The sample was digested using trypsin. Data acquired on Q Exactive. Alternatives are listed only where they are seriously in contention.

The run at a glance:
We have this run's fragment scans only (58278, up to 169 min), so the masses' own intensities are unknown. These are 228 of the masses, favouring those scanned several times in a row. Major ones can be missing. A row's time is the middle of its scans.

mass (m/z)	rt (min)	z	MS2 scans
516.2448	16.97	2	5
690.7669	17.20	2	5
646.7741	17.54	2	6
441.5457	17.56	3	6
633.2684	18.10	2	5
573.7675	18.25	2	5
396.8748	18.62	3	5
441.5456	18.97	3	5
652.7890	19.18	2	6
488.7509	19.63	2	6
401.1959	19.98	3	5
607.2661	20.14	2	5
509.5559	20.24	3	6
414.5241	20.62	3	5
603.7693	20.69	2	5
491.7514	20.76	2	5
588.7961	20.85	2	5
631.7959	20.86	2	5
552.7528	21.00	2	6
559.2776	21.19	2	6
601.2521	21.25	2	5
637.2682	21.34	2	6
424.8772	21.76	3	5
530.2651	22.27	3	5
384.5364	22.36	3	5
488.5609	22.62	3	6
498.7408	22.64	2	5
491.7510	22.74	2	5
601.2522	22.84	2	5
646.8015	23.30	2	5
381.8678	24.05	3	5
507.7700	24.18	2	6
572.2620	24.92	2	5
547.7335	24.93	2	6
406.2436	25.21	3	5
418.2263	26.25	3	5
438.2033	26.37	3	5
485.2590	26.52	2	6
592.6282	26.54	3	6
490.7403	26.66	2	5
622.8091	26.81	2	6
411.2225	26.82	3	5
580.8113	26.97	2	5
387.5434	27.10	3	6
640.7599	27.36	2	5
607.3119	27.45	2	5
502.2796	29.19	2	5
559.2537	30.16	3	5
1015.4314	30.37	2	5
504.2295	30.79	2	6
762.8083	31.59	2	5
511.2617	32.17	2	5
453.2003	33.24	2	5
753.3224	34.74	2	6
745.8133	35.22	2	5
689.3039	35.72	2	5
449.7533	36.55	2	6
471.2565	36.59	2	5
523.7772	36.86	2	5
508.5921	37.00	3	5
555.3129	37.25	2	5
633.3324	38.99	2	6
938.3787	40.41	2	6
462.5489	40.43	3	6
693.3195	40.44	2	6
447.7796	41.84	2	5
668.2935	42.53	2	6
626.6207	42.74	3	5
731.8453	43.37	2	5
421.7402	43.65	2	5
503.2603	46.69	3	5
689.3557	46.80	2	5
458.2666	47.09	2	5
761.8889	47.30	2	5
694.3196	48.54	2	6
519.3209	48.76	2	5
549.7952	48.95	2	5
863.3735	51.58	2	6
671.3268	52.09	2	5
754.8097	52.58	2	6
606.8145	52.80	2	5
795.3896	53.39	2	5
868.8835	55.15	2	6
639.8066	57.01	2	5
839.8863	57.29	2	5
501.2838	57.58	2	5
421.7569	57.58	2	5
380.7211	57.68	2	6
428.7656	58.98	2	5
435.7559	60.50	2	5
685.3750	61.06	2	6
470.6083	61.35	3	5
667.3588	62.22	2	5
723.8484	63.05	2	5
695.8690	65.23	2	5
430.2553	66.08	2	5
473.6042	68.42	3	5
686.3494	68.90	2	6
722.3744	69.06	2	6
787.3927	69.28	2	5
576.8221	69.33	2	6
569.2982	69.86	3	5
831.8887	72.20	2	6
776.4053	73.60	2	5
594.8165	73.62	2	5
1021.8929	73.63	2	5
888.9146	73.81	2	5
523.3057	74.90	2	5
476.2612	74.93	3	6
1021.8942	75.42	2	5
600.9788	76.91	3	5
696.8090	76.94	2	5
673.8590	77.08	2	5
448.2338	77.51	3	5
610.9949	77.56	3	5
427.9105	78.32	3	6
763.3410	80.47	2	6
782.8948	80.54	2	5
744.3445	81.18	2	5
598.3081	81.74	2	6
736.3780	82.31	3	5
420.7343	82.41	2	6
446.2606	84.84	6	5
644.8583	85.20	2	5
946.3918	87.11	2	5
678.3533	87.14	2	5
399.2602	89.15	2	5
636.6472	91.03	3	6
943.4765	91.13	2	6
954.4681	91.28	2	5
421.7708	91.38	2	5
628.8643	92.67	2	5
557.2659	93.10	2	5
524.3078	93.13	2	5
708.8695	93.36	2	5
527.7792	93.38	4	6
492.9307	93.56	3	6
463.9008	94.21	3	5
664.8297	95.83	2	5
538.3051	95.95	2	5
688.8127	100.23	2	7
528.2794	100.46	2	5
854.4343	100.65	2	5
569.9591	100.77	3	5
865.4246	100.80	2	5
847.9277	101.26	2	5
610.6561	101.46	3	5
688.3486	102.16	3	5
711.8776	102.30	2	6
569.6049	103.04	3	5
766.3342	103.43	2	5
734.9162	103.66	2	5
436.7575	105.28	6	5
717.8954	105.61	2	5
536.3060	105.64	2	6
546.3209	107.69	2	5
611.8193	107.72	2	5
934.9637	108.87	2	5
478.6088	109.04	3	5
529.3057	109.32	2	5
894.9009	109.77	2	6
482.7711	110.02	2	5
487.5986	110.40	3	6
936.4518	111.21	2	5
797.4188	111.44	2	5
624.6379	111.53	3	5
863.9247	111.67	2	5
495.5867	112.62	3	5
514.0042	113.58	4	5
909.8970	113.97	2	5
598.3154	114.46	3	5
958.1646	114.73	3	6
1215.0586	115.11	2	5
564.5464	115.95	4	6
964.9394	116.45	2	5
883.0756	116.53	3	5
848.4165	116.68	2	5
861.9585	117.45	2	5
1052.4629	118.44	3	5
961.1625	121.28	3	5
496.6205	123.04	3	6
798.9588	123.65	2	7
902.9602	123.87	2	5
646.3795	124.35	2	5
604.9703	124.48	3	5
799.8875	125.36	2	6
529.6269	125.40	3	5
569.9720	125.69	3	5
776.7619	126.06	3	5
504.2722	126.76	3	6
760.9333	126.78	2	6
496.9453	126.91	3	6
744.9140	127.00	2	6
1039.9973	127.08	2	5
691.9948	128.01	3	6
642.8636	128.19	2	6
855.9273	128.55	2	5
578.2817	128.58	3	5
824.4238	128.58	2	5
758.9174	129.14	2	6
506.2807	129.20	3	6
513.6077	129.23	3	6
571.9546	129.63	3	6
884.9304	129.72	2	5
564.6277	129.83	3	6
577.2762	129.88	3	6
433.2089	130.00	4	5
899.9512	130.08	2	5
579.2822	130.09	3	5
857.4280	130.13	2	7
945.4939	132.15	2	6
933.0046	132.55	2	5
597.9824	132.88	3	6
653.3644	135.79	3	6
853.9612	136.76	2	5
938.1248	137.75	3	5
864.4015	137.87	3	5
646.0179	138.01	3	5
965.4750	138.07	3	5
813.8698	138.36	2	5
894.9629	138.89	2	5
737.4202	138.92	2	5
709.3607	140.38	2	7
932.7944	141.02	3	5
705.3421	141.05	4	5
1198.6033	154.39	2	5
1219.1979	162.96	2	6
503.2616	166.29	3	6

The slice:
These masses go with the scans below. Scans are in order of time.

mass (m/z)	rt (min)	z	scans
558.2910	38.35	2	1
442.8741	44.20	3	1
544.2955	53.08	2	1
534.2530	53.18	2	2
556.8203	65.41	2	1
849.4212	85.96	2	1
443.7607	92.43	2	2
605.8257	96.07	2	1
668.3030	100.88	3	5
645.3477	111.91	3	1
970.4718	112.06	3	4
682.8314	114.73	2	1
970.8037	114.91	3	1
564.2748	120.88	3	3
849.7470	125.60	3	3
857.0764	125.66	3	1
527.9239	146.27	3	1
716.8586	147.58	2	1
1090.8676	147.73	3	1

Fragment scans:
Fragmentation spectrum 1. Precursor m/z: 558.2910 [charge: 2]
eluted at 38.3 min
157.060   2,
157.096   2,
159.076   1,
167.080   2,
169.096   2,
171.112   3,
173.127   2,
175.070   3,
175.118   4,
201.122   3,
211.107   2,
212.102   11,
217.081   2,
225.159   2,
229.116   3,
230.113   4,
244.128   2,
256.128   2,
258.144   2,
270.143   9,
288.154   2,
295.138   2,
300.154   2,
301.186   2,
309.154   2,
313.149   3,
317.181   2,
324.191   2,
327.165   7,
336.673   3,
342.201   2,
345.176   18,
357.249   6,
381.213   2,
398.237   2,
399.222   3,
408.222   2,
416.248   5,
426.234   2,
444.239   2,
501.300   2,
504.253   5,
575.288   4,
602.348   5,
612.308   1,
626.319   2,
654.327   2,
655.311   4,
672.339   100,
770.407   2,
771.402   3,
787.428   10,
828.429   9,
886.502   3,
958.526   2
Ion assignments:
* 175.118 = y1 +R
* 504.253 = y5
* 575.288 = y6 +A
* 672.339 = y7 +P
* 336.673 = y7^2
* 771.402 = y8 +V
* 828.429 = y9 +G
* 175.070 = b2 +SS
* 288.154 = b3 +L
* 345.176 = b4 +G
* 444.239 = b5 +V
* 654.327 = y7-H2O
* 655.311 = y7-NH3
* 157.060 = b2-H2O
* 270.143 = b3-H2O
* 327.165 = b4-H2O
* 426.234 = b5-H2O
* 317.181 = a4
* 416.248 = a5
* 157.096 = int GV
* 159.076 = int AS
* 169.096 = int PA
* 171.112 = int LG
* 173.127 = int SL-CO
* 201.122 = int SL
* 256.128 = int PAS
* 258.144 = int SLG
* 313.149 = int PASG
Putative IDs:
  SSLGVPASGNAR - secure, 99%

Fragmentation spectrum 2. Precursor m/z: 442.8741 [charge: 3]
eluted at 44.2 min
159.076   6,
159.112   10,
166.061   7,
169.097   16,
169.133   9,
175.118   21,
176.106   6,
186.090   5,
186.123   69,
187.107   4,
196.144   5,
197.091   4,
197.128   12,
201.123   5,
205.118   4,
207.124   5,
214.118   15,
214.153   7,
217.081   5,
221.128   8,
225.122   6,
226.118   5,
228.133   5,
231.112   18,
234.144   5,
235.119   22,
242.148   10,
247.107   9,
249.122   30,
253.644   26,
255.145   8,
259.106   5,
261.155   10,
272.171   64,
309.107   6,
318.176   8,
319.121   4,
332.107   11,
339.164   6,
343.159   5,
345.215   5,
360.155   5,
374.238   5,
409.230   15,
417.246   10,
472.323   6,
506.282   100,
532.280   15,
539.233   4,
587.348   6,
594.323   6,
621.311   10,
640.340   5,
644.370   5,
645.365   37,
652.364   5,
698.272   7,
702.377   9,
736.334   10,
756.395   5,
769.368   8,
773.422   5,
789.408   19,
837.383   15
Ion assignments:
* 175.118 = y1 +R
* 272.171 = y2 +P
* 409.230 = y3 +H
* 205.118 = y3^2
* 506.282 = y4 +P
* 253.644 = y4^2
* 621.311 = y5 +D
* 736.334 = y6 +D
* 837.383 = y7 +T
* 214.118 = b2 +NV
* 343.159 = b3 +E
* 255.145 = y2-NH3
* 360.155 = y6-NH3^2
* 197.091 = b2-NH3
* 186.123 = a2
* 207.124 = int PH-CO
* 217.081 = int TD
* 221.128 = int FT-CO
* 231.112 = int FT-H2O
* 235.119 = int PH
* 249.122 = int FT
* 332.107 = int TDD
Putative IDs:
  NVEFTDDPHPR - secure, 99%

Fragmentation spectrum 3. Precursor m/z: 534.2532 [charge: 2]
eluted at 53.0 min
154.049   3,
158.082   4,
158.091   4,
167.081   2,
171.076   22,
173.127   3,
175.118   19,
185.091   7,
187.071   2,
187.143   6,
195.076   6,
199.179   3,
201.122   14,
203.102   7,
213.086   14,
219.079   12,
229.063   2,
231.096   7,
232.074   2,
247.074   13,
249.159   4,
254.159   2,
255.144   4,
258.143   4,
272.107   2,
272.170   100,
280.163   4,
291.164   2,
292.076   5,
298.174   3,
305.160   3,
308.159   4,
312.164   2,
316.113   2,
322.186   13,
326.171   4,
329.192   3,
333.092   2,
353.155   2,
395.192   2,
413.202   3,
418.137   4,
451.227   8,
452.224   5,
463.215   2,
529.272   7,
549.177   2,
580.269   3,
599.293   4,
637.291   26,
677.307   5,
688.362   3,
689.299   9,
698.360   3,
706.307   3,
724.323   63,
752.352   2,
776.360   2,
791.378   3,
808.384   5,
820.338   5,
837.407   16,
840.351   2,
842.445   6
Ion assignments:
* 175.118 = y1 +R
* 322.186 = y2 +F
* 451.227 = y3 +E
* 580.269 = y4 +E
* 637.291 = y5 +G
* 724.323 = y6 +S
* 837.407 = y7 +I
* 231.096 = b2 +ET
* 158.091 = y1-NH3
* 305.160 = y2-NH3
* 706.307 = y6-H2O
* 213.086 = b2-H2O
* 326.171 = b3-H2O
* 413.202 = b4-H2O
* 203.102 = a2
* 258.143 = int ISG
* 316.113 = int GEE
Putative IDs:
  ETISGEEFR - secure, 99%

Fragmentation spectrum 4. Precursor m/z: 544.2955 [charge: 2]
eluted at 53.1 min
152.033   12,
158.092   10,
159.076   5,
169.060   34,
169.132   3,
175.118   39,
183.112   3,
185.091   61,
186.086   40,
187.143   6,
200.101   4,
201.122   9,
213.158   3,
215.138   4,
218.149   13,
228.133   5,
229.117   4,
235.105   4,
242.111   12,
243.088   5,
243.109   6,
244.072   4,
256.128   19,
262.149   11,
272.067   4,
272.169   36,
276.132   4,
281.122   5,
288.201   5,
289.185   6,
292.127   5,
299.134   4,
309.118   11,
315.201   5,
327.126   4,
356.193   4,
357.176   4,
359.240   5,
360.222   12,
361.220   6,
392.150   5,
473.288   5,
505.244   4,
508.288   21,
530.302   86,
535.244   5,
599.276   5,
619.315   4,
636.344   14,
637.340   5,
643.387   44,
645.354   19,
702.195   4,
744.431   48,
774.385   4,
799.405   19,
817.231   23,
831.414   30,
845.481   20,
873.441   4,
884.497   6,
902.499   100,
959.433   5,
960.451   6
Ion assignments:
* 175.118 = y1 +R
* 288.201 = y2 +L
* 359.240 = y3 +A
* 530.302 = y5 +GN
* 643.387 = y6 +L
* 744.431 = y7 +T
* 845.481 = y8 +T
* 902.499 = y9 +G
* 186.086 = b2 +GQ
* 243.109 = b3 +G
* 884.497 = y9-H2O
* 169.060 = b2-NH3
* 327.126 = b4-NH3
* 158.092 = a2
* 159.076 = int GT
* 187.143 = int TL-CO
* 215.138 = int TL
* 356.193 = int LGNA
Putative IDs:
  GQGTTLGNALR - secure, 99%

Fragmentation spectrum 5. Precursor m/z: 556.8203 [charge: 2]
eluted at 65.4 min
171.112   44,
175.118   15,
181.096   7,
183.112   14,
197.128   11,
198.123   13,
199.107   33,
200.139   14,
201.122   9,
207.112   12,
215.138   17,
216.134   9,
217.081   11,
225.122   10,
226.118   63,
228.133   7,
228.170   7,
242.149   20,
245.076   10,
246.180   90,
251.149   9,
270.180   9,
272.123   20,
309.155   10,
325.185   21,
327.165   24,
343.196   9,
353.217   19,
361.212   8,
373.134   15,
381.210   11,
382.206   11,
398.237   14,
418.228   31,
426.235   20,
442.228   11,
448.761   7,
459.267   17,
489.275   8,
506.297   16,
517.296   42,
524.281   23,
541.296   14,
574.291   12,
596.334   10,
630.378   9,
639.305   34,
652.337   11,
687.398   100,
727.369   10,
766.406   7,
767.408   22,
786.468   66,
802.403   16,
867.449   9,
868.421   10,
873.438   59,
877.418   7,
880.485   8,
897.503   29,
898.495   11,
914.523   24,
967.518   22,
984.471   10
Ion assignments:
* 246.180 = y2 +VK
* 361.212 = y3 +D
* 418.228 = y4 +G
* 517.296 = y5 +V
* 630.378 = y6 +I
* 687.398 = y7 +G
* 786.468 = y8 +V
* 914.523 = y9 +Q
* 506.297 = y10^2 +P
* 199.107 = b2 +TP
* 327.165 = b3 +Q
* 426.235 = b4 +V
* 596.334 = b6 +GI
* 867.449 = b9 +VGD
* 228.170 = y2-H2O
* 343.196 = y3-H2O
* 897.503 = y9-NH3
* 448.761 = y9-H2O^2
* 181.096 = b2-H2O
* 309.155 = b3-H2O
* 171.112 = a2
* 398.237 = a4
* 198.123 = int PQ-CO
* 200.139 = int QV-CO
* 226.118 = int PQ
* 228.133 = int QV
* 270.180 = int VGI
* 272.123 = int VGD
* 325.185 = int PQV
* 382.206 = int PQVG
Putative IDs:
  TPQVGIVGDVK - secure, 99%

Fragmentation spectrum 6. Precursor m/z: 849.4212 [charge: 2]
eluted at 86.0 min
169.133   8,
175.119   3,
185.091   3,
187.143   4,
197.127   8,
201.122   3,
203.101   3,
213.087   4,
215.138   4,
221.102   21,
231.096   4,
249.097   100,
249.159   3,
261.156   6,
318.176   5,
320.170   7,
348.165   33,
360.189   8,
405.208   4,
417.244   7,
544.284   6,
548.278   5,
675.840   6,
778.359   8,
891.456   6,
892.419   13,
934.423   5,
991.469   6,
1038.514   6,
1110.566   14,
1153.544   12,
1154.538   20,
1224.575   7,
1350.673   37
Ion assignments:
* 261.156 = y2 +NK
* 318.176 = y3 +G
* 417.244 = y4 +V
* 548.278 = y5 +M
* 892.419 = y8 +SEQ
* 991.469 = y9 +V
* 1154.538 = y10 +Y
* 1350.673 = y12 +PV
* 675.840 = y12^2
* 249.097 = b2 +[Gln->pyro-Glu]-QH
* 348.165 = b3 +V
* 544.284 = b5 +PV
* 221.102 = a2
* 320.170 = a3
* 169.133 = int VP-CO
* 197.127 = int VP
* 360.189 = int PVY
Putative IDs:
  [Gln->pyro-Glu]-QHVPVYVSEQMVGNK - secure, 99%

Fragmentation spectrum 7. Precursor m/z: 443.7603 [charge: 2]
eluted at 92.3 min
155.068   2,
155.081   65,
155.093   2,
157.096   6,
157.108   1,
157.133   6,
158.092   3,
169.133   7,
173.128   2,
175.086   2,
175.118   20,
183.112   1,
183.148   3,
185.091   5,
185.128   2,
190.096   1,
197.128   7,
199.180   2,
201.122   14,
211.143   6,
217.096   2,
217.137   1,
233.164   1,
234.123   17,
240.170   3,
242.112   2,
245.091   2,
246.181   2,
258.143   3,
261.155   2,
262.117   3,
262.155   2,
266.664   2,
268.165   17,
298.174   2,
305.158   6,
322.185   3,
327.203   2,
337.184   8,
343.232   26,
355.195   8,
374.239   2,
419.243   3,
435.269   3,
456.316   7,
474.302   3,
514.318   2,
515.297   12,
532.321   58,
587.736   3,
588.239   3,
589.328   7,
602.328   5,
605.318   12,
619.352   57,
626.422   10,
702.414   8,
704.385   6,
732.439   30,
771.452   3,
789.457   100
Ion assignments:
* 175.118 = y1 +R
* 322.185 = y2 +F
* 435.269 = y3 +L
* 532.321 = y4 +P
* 266.664 = y4^2
* 619.352 = y5 +S
* 732.439 = y6 +I
* 789.457 = y7 +G
* 155.081 = b2 +PG
* 268.165 = b3 +I
* 355.195 = b4 +S
* 157.108 = y1-H2O
* 158.092 = y1-NH3
* 305.158 = y2-NH3
* 515.297 = y4-NH3
* 602.328 = y5-NH3
* 771.452 = y7-H2O
* 337.184 = b4-H2O
* 240.170 = a3
* 327.203 = a4
* 157.096 = int SP-CO
* 173.128 = int IS-CO
* 183.112 = int IS-H2O
* 183.148 = int PL-CO
* 185.091 = int SP
* 201.122 = int IS
* 211.143 = int PL
* 258.143 = int GIS
* 298.174 = int ISP
Putative IDs:
  PGISPLFR - secure, 99%

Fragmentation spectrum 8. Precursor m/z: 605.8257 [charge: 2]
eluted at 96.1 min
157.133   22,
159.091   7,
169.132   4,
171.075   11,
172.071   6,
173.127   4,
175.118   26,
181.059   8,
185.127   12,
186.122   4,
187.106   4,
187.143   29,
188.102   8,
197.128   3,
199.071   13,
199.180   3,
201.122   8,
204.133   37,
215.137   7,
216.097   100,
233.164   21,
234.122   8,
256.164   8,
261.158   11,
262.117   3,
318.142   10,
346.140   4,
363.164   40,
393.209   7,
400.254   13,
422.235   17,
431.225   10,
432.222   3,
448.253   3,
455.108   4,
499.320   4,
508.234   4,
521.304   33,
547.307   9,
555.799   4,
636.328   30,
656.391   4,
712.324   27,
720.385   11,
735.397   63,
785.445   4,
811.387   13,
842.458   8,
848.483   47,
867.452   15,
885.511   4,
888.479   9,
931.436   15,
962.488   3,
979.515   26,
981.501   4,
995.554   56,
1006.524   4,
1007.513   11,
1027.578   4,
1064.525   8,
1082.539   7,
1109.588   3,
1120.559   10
Ion assignments:
* 204.133 = y2 +GK
* 400.254 = y4 +PV
* 499.320 = y5 +V
* 636.328 = y6 +D[Cation:Na]
* 735.397 = y7 +V
* 848.483 = y8 +I
* 995.554 = y9 +F
* 1109.588 = y10 +N
* 216.097 = b2 +TN
* 363.164 = b3 +F
* 712.324 = b6 +IVD[Cation:Na]
* 811.387 = b7 +V
* 1007.513 = b9 +PV
* 1064.525 = b10 +G
* 186.122 = y2-H2O
* 187.106 = y2-NH3
* 199.071 = b2-NH3
* 346.140 = b3-NH3
* 188.102 = a2
* 979.515 = a9
* 169.132 = int VP-CO
* 197.128 = int VP
* 233.164 = int FI-CO
* 234.122 = int NF-CO
* 261.158 = int FI
* 262.117 = int NF
Putative IDs:
  TNFIVDVPVGK with a sodium ion in place of a proton (+21.982 Da) (unlocalised) - probable, 90%

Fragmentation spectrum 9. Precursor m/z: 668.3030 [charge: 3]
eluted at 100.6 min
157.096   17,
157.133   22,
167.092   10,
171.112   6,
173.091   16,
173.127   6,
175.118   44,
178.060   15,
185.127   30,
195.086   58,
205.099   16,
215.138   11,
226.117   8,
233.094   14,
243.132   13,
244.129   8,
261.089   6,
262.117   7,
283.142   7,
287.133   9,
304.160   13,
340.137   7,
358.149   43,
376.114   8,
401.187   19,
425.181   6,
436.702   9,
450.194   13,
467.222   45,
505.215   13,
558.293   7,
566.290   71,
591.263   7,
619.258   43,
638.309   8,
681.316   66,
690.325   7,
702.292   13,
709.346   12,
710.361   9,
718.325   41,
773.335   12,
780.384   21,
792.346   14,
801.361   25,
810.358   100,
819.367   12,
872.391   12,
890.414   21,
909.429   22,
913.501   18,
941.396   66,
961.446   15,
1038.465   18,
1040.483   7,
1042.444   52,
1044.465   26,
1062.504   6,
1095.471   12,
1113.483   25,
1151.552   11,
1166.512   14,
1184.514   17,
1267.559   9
Ion assignments: none
Putative IDs: unassigned

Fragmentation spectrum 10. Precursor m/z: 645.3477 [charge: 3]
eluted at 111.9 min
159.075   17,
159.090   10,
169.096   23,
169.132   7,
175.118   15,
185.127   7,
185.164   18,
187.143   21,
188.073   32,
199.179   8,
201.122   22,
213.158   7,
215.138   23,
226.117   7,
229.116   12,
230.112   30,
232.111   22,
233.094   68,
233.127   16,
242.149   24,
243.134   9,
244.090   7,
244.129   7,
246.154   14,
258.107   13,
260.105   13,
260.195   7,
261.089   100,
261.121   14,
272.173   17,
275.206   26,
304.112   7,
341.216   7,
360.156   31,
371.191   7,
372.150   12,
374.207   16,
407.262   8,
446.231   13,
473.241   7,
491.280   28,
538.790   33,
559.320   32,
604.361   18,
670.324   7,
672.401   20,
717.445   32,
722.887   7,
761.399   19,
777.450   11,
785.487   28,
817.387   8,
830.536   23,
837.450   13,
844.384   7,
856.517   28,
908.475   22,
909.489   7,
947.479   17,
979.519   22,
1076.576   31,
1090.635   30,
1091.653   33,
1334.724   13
Ion assignments:
* 275.206 = y2 +KK
* 491.280 = y4 +TD
* 604.361 = y5 +I
* 717.445 = y6 +L
* 830.536 = y7 +I
* 1090.635 = y9 +PY
* 261.089 = b2 +ME
* 360.156 = b3 +V
* 473.241 = b4 +L
* 844.384 = b7 +QEN
* 722.887 = y12-NH3^2
* 233.094 = a2
* 341.216 = int VLQ
* 371.191 = int LQE
* 372.150 = int QEN
* 374.207 = int PYI
Putative IDs:
  MEVLQENPYILITDKK - secure, 99%

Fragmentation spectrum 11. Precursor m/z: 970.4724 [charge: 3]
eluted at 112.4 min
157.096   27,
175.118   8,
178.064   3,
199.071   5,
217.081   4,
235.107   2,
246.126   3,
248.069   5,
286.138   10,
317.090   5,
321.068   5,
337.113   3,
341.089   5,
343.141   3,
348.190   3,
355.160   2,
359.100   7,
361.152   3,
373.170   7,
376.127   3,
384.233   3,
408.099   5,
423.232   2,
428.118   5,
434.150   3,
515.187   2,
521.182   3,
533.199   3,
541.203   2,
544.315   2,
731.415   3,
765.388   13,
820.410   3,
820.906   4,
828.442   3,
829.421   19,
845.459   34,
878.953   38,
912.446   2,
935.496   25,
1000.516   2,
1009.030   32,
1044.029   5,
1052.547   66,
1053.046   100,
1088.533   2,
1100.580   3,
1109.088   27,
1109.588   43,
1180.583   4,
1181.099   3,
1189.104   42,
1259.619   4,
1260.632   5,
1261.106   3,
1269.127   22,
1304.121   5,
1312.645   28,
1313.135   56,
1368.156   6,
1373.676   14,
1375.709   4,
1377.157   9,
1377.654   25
Ion assignments:
* 175.118 = y1 +R
* 544.315 = y4 +QLQ
* 845.459 = y7 +PGF
* 423.232 = y7^2
* 1373.676 = y12
* 765.388 = y13^2 +R
* 829.421 = y14^2 +Q
* 878.953 = y15^2 +V
* 935.496 = y16^2 +I
* 1009.030 = y17^2 +F
* 1052.547 = y18^2 +S
* 1109.088 = y19^2 +L
* 1189.104 = y20^2 +C[Carbamidomethyl]
* 1269.127 = y21^2 +C[Carbamidomethyl]
* 1377.157 = y23^2 +ES
* 157.096 = b2 +GV
* 286.138 = b3 +E
* 373.170 = b4 +S
* 533.199 = b5 +C[Carbamidomethyl]
* 1304.121 = b23^2
* 820.410 = y14-H2O^2
* 820.906 = y14-NH3^2
* 1000.516 = y17-NH3^2
* 1044.029 = y18-NH3^2
* 1100.580 = y19-NH3^2
* 1180.583 = y20-NH3^2
* 355.160 = b4-H2O
* 515.187 = b5-H2O
* 199.071 = int ES-H2O
* 217.081 = int ES
* 235.107 = int SF
* 248.069 = int SC[Carbamidomethyl]
* 321.068 = int C[Carbamidomethyl]C[Carbamidomethyl]
* 343.141 = int C[Carbamidomethyl]LS-H2O
* 348.190 = int LSF
* 361.152 = int C[Carbamidomethyl]LS
* 384.233 = int VQR
* 408.099 = int SC[Carbamidomethyl]C[Carbamidomethyl]
* 434.150 = int C[Carbamidomethyl]C[Carbamidomethyl]L
* 521.182 = int SC[Carbamidomethyl]C[Carbamidomethyl]L
* 1053.046 = y18^2 isotope
* 1109.588 = y19^2 isotope
* 1377.654 = y23^2 isotope
Putative IDs:
  GVESC[Carbamidomethyl]C[Carbamidomethyl]LSFIVQRPTSNEPGFQLQR - secure, 99%

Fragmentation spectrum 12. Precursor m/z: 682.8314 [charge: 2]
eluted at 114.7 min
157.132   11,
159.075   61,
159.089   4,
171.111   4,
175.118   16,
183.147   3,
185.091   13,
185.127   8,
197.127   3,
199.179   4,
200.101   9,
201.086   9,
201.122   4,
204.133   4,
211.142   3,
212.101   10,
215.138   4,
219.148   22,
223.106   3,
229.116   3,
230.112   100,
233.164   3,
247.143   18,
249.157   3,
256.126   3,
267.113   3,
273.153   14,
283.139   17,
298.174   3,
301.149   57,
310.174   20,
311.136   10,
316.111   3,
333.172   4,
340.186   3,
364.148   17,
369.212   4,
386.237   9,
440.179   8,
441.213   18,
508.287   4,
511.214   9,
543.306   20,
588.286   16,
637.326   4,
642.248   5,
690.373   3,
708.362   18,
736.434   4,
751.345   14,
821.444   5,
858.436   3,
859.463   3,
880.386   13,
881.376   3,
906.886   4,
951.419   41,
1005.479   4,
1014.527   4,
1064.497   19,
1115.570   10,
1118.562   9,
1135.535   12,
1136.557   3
Ion assignments:
* 310.174 = y2 +YK
* 441.213 = y3 +M
* 588.286 = y4 +F
* 751.345 = y5 +Y
* 880.386 = y6 +E
* 951.419 = y7 +A
* 1064.497 = y8 +I
* 1135.535 = y9 +A
* 159.075 = b2 +TG
* 230.112 = b3 +A
* 301.149 = b4 +A
* 212.101 = b3-H2O
* 283.139 = b4-H2O
* 273.153 = a4
* 157.132 = int AI-CO
* 185.127 = int AI
* 200.101 = int GAA
* 201.086 = int AE
* 311.136 = int YF
* 364.148 = int AEY
* 440.179 = int EYF
* 511.214 = int AEYF
Putative IDs:
  TGAAIAEYFMYK - probable, 85%
  TGAALAEYFMYK - outside chance, 10%
I/L variants: identical fragment masses.

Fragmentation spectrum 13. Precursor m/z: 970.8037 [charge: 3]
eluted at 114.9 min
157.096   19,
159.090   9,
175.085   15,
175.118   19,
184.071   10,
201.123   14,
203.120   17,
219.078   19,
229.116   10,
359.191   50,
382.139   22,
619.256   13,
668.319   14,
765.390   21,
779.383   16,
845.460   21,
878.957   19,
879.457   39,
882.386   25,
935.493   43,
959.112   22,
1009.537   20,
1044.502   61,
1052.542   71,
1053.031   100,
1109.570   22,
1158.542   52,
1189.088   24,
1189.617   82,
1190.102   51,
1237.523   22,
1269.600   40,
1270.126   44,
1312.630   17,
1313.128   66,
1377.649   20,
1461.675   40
Ion assignments:
* 175.118 = y1 +R
* 845.460 = y7
* 765.390 = y13^2
* 879.457 = y15^2 +VQ[Deamidated]
* 1009.537 = y17^2 +FI
* 1053.031 = y18^2 +S
* 1109.570 = y19^2 +L
* 1189.617 = y20^2 +C[Carbamidomethyl]
* 1269.600 = y21^2 +C[Carbamidomethyl]
* 1313.128 = y22^2 +S
* 1377.649 = y23^2 +E
* 157.096 = b2 +GV
* 1158.542 = y10-NH3
* 201.123 = int LS
* 229.116 = int VE
Putative IDs:
  GVESC[Carbamidomethyl]C[Carbamidomethyl]LSFIVQ[Deamidated]RPTSNEPGFQLQR - outside chance, 35%
  GVESC[Carbamidomethyl]C[Carbamidomethyl]LSFIVQRPTSNEPGFQLQR picked at isotope +1 - outside chance, 15%
  GVESC[Carbamidomethyl]C[Carbamidomethyl]LSFIVQRPTSN[Deamidated]EPGFQLQR - outside chance, 10%

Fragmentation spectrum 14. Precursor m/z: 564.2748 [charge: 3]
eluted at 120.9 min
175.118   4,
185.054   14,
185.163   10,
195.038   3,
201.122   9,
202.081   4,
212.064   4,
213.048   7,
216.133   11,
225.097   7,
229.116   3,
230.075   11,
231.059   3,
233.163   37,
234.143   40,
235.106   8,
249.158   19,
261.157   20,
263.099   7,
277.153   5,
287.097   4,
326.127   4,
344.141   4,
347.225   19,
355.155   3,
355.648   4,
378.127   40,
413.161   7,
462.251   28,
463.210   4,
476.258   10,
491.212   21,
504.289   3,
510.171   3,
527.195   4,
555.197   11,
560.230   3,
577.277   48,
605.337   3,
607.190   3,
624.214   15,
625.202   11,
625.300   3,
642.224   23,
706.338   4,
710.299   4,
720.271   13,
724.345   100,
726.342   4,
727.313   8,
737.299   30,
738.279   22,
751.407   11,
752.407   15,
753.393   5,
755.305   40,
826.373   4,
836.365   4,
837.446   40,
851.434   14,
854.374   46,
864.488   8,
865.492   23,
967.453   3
Ion assignments:
* 234.143 = y2 +SK
* 347.225 = y3 +L
* 462.251 = y4 +D
* 577.277 = y5 +D
* 724.345 = y6 +F
* 230.075 = b2 +DN
* 287.097 = b3 +G
* 642.224 = b6 +M[Oxidation]HA
* 755.305 = b7 +L
* 854.374 = b8 +V
* 967.453 = b9 +I
* 216.133 = y2-H2O
* 706.338 = y6-H2O
* 212.064 = b2-H2O
* 213.048 = b2-NH3
* 624.214 = b6-H2O
* 625.202 = b6-NH3
* 737.299 = b7-H2O
* 738.279 = b7-NH3
* 836.365 = b8-H2O
* 202.081 = a2
* 727.313 = a7
* 201.122 = int LS
* 229.116 = int DL
* 231.059 = int DD
* 233.163 = int IF-CO
* 235.106 = int FD-CO
* 261.157 = int IF
* 263.099 = int FD
* 344.141 = int DDL
* 378.127 = int FDD
* 491.212 = int IFDD
Putative IDs:
  DNGM[Oxidation]HALVIFDDLSK - secure, 98%

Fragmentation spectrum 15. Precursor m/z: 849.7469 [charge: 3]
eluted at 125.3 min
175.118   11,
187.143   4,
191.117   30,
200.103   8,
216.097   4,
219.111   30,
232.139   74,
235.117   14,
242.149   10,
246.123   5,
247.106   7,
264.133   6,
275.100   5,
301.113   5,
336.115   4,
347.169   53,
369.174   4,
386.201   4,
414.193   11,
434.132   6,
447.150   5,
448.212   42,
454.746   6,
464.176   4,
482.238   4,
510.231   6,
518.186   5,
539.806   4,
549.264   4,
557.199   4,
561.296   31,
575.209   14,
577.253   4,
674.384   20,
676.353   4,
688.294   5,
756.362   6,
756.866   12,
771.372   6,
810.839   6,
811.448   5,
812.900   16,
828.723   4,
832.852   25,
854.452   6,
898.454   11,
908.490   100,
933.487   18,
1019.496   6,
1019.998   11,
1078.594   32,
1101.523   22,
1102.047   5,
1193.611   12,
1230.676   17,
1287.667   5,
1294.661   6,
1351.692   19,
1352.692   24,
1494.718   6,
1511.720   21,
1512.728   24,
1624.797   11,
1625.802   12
Ion assignments:
* 175.118 = y1 +R
* 232.139 = y2 +G
* 448.212 = y4 +TD
* 561.296 = y5 +I
* 674.384 = y6 +L
* 811.448 = y7 +H
* 908.490 = y8 +P
* 454.746 = y8^2
* 1078.594 = y10 +GL
* 539.806 = y10^2
* 1193.611 = y11 +D
* 1294.661 = y12 +T
* 1351.692 = y13 +G
* 676.353 = y13^2
* 1511.720 = y14 +C[Carbamidomethyl]
* 756.362 = y14^2
* 1624.797 = y15 +L
* 812.900 = y15^2
* 933.487 = y18^2 +AGL
* 1019.496 = y20^2 +GD
* 219.111 = b2 +FA
* 347.169 = b3 +Q
* 510.231 = b4 +Y
* 216.097 = y4-NH3^2
* 191.117 = a2
* 482.238 = a4
* 200.103 = int AQ
* 235.117 = int PH
* 242.149 = int AGL
* 301.113 = int GDAG
* 336.115 = int YGD
* 434.132 = int C[Carbamidomethyl]GTD
* 464.176 = int QYGD
* 1019.998 = y20^2 isotope
* 1352.692 = y13 isotope
* 1512.728 = y14 isotope
* 1625.802 = y15 isotope
Putative IDs:
  FAQYGDAGLLC[Carbamidomethyl]GTDGLPHLITDGR - secure, 99%

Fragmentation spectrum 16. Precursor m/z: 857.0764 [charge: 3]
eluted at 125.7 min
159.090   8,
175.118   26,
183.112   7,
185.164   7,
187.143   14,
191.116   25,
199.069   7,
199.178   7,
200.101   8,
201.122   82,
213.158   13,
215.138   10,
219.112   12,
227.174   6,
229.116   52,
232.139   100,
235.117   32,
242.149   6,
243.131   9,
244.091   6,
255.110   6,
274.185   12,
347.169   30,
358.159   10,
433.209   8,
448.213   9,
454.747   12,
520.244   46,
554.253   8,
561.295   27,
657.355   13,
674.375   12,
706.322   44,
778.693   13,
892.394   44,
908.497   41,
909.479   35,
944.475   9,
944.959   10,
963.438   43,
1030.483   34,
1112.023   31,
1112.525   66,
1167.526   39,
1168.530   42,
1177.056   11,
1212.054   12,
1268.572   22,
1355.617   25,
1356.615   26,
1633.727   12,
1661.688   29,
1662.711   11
Ion assignments:
* 175.118 = y1 +R
* 232.139 = y2 +G
* 448.213 = y4 +TD
* 561.295 = y5 +I
* 674.375 = y6 +L
* 908.497 = y8 +PH
* 454.747 = y8^2
* 944.475 = y18^2
* 1030.483 = y20^2 +GD
* 219.112 = b2 +FA
* 347.169 = b3 +Q
* 1112.023 = b21^2
* 657.355 = y6-NH3
* 1167.526 = y22-NH3^2
* 191.116 = a2
* 242.149 = int AGL
* 244.091 = int GDA
* 1112.525 = b21^2 isotope
Putative IDs:
  FAQYGDAGLLC[Carbamidomethyl]GTDGLPHLITDGR and a sodium ion in place of a proton (+21.982 Da), position not fixed by the fragments - uncertain, 40%

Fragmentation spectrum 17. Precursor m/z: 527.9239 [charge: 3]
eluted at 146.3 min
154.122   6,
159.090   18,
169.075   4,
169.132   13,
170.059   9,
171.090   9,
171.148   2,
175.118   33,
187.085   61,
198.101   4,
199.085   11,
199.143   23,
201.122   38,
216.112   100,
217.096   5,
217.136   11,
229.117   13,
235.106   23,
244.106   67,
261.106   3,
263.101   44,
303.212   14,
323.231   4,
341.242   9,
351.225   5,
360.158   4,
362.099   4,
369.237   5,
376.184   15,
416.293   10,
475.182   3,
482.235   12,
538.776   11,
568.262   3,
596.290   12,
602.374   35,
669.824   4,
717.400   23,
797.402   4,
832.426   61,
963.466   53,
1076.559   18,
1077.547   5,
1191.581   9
Ion assignments:
* 175.118 = y1 +R
* 303.212 = y2 +K
* 416.293 = y3 +L
* 602.374 = y4 +W
* 717.400 = y5 +D
* 832.426 = y6 +D
* 963.466 = y7 +M
* 482.235 = y7^2
* 1076.559 = y8 +L
* 538.776 = y8^2
* 1191.581 = y9 +D
* 596.290 = y9^2
* 669.824 = y10^2 +F
* 244.106 = b2 +GW
* 216.112 = a2
* 201.122 = int DL-CO
* 229.117 = int DL
* 235.106 = int FD-CO
* 263.101 = int FD
* 360.158 = int DLM
* 362.099 = int MDD
* 376.184 = int FDL
* 475.182 = int DLMD
* 159.090 = imm W
Putative IDs:
  GWFDLMDDWLKR - secure, 99%

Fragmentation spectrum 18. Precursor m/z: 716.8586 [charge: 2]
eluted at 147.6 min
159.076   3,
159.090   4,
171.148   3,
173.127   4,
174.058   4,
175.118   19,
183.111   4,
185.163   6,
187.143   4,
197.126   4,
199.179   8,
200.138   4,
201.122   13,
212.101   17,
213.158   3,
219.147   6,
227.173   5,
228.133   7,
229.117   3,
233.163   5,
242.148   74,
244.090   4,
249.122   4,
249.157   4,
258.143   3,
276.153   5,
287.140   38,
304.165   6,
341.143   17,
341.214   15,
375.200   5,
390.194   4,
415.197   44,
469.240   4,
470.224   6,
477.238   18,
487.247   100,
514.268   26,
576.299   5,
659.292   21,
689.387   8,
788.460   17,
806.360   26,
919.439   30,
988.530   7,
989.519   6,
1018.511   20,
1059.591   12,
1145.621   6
Ion assignments:
* 276.153 = y2 +EK
* 390.194 = y3 +N
* 487.247 = y4 +P
* 659.292 = y6 +GD
* 806.360 = y7 +F
* 919.439 = y8 +L
* 1018.511 = y9 +V
* 174.058 = b1 +[Acetyl]-M
* 287.140 = b2 +L
* 415.197 = b3 +Q
* 514.268 = b4 +V
* 258.143 = y2-H2O
* 469.240 = y4-H2O
* 470.224 = y4-NH3
* 185.163 = int VL-CO
* 200.138 = int QV-CO
* 212.101 = int PN
* 213.158 = int VL
* 228.133 = int QV
* 242.148 = int LQ
* 244.090 = int NE
* 341.143 = int PNE
* 341.214 = int LQV
Putative IDs:
  [Acetyl]-MLQVLFGDPNEK - secure, 99%

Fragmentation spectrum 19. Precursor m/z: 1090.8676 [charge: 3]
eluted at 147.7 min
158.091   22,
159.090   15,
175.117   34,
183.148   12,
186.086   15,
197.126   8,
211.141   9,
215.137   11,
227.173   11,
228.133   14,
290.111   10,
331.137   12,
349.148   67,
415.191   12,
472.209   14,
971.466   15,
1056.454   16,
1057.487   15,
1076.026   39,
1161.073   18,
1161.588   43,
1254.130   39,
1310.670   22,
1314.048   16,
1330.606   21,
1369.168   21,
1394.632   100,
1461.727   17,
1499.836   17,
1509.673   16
Ion assignments:
* 175.117 = y1 +R
* 1056.454 = y8
* 1394.632 = y12
* 1509.673 = y13 +D
* 1076.026 = y19^2
* 1161.073 = y21^2 +GL
* 1254.130 = y22^2 +W
* 1310.670 = y23^2 +L
* 186.086 = b2 +NA
* 349.148 = b3 +Y
* 331.137 = b3-H2O
* 158.091 = a2
* 183.148 = int LP-CO
* 211.141 = int LP
* 228.133 = int IN
* 159.090 = imm W
Putative IDs:
  NAYWDLWGLPLFGVKDPAAVMFEINSC[Carbamidomethyl]R picked at isotope +1 - probable, 90%

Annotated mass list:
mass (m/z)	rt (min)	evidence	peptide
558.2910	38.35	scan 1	SSLGVPASGNAR
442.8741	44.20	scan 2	NVEFTDDPHPR
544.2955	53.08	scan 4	GQGTTLGNALR
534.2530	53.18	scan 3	ETISGEEFR
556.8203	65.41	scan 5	TPQVGIVGDVK
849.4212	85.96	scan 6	[Gln->pyro-Glu]-QHVPVYVSEQMVGNK
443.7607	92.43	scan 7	PGISPLFR
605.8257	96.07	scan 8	TNFIVDVPVGK, carrying a sodium ion in place of a proton (+21.982 Da) at an undetermined site
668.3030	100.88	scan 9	no label
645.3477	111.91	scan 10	MEVLQENPYILITDKK
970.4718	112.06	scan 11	GVESC[Carbamidomethyl]C[Carbamidomethyl]LSFIVQRPTSNEPGFQLQR
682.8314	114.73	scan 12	TGAAIAEYFMYK
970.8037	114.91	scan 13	GVESC[Carbamidomethyl]C[Carbamidomethyl]LSFIVQ[Deamidated]RPTSNEPGFQLQR (only a guess)
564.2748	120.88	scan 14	DNGM[Oxidation]HALVIFDDLSK
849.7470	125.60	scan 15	FAQYGDAGLLC[Carbamidomethyl]GTDGLPHLITDGR
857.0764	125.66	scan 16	FAQYGDAGLLC[Carbamidomethyl]GTDGLPHLITDGR with a sodium ion in place of a proton (+21.982 Da) (unlocalised) (only a guess)
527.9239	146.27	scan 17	GWFDLMDDWLKR
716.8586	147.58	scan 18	[Acetyl]-MLQVLFGDPNEK
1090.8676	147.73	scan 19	NAYWDLWGLPLFGVKDPAAVMFEINSC[Carbamidomethyl]R picked at isotope +1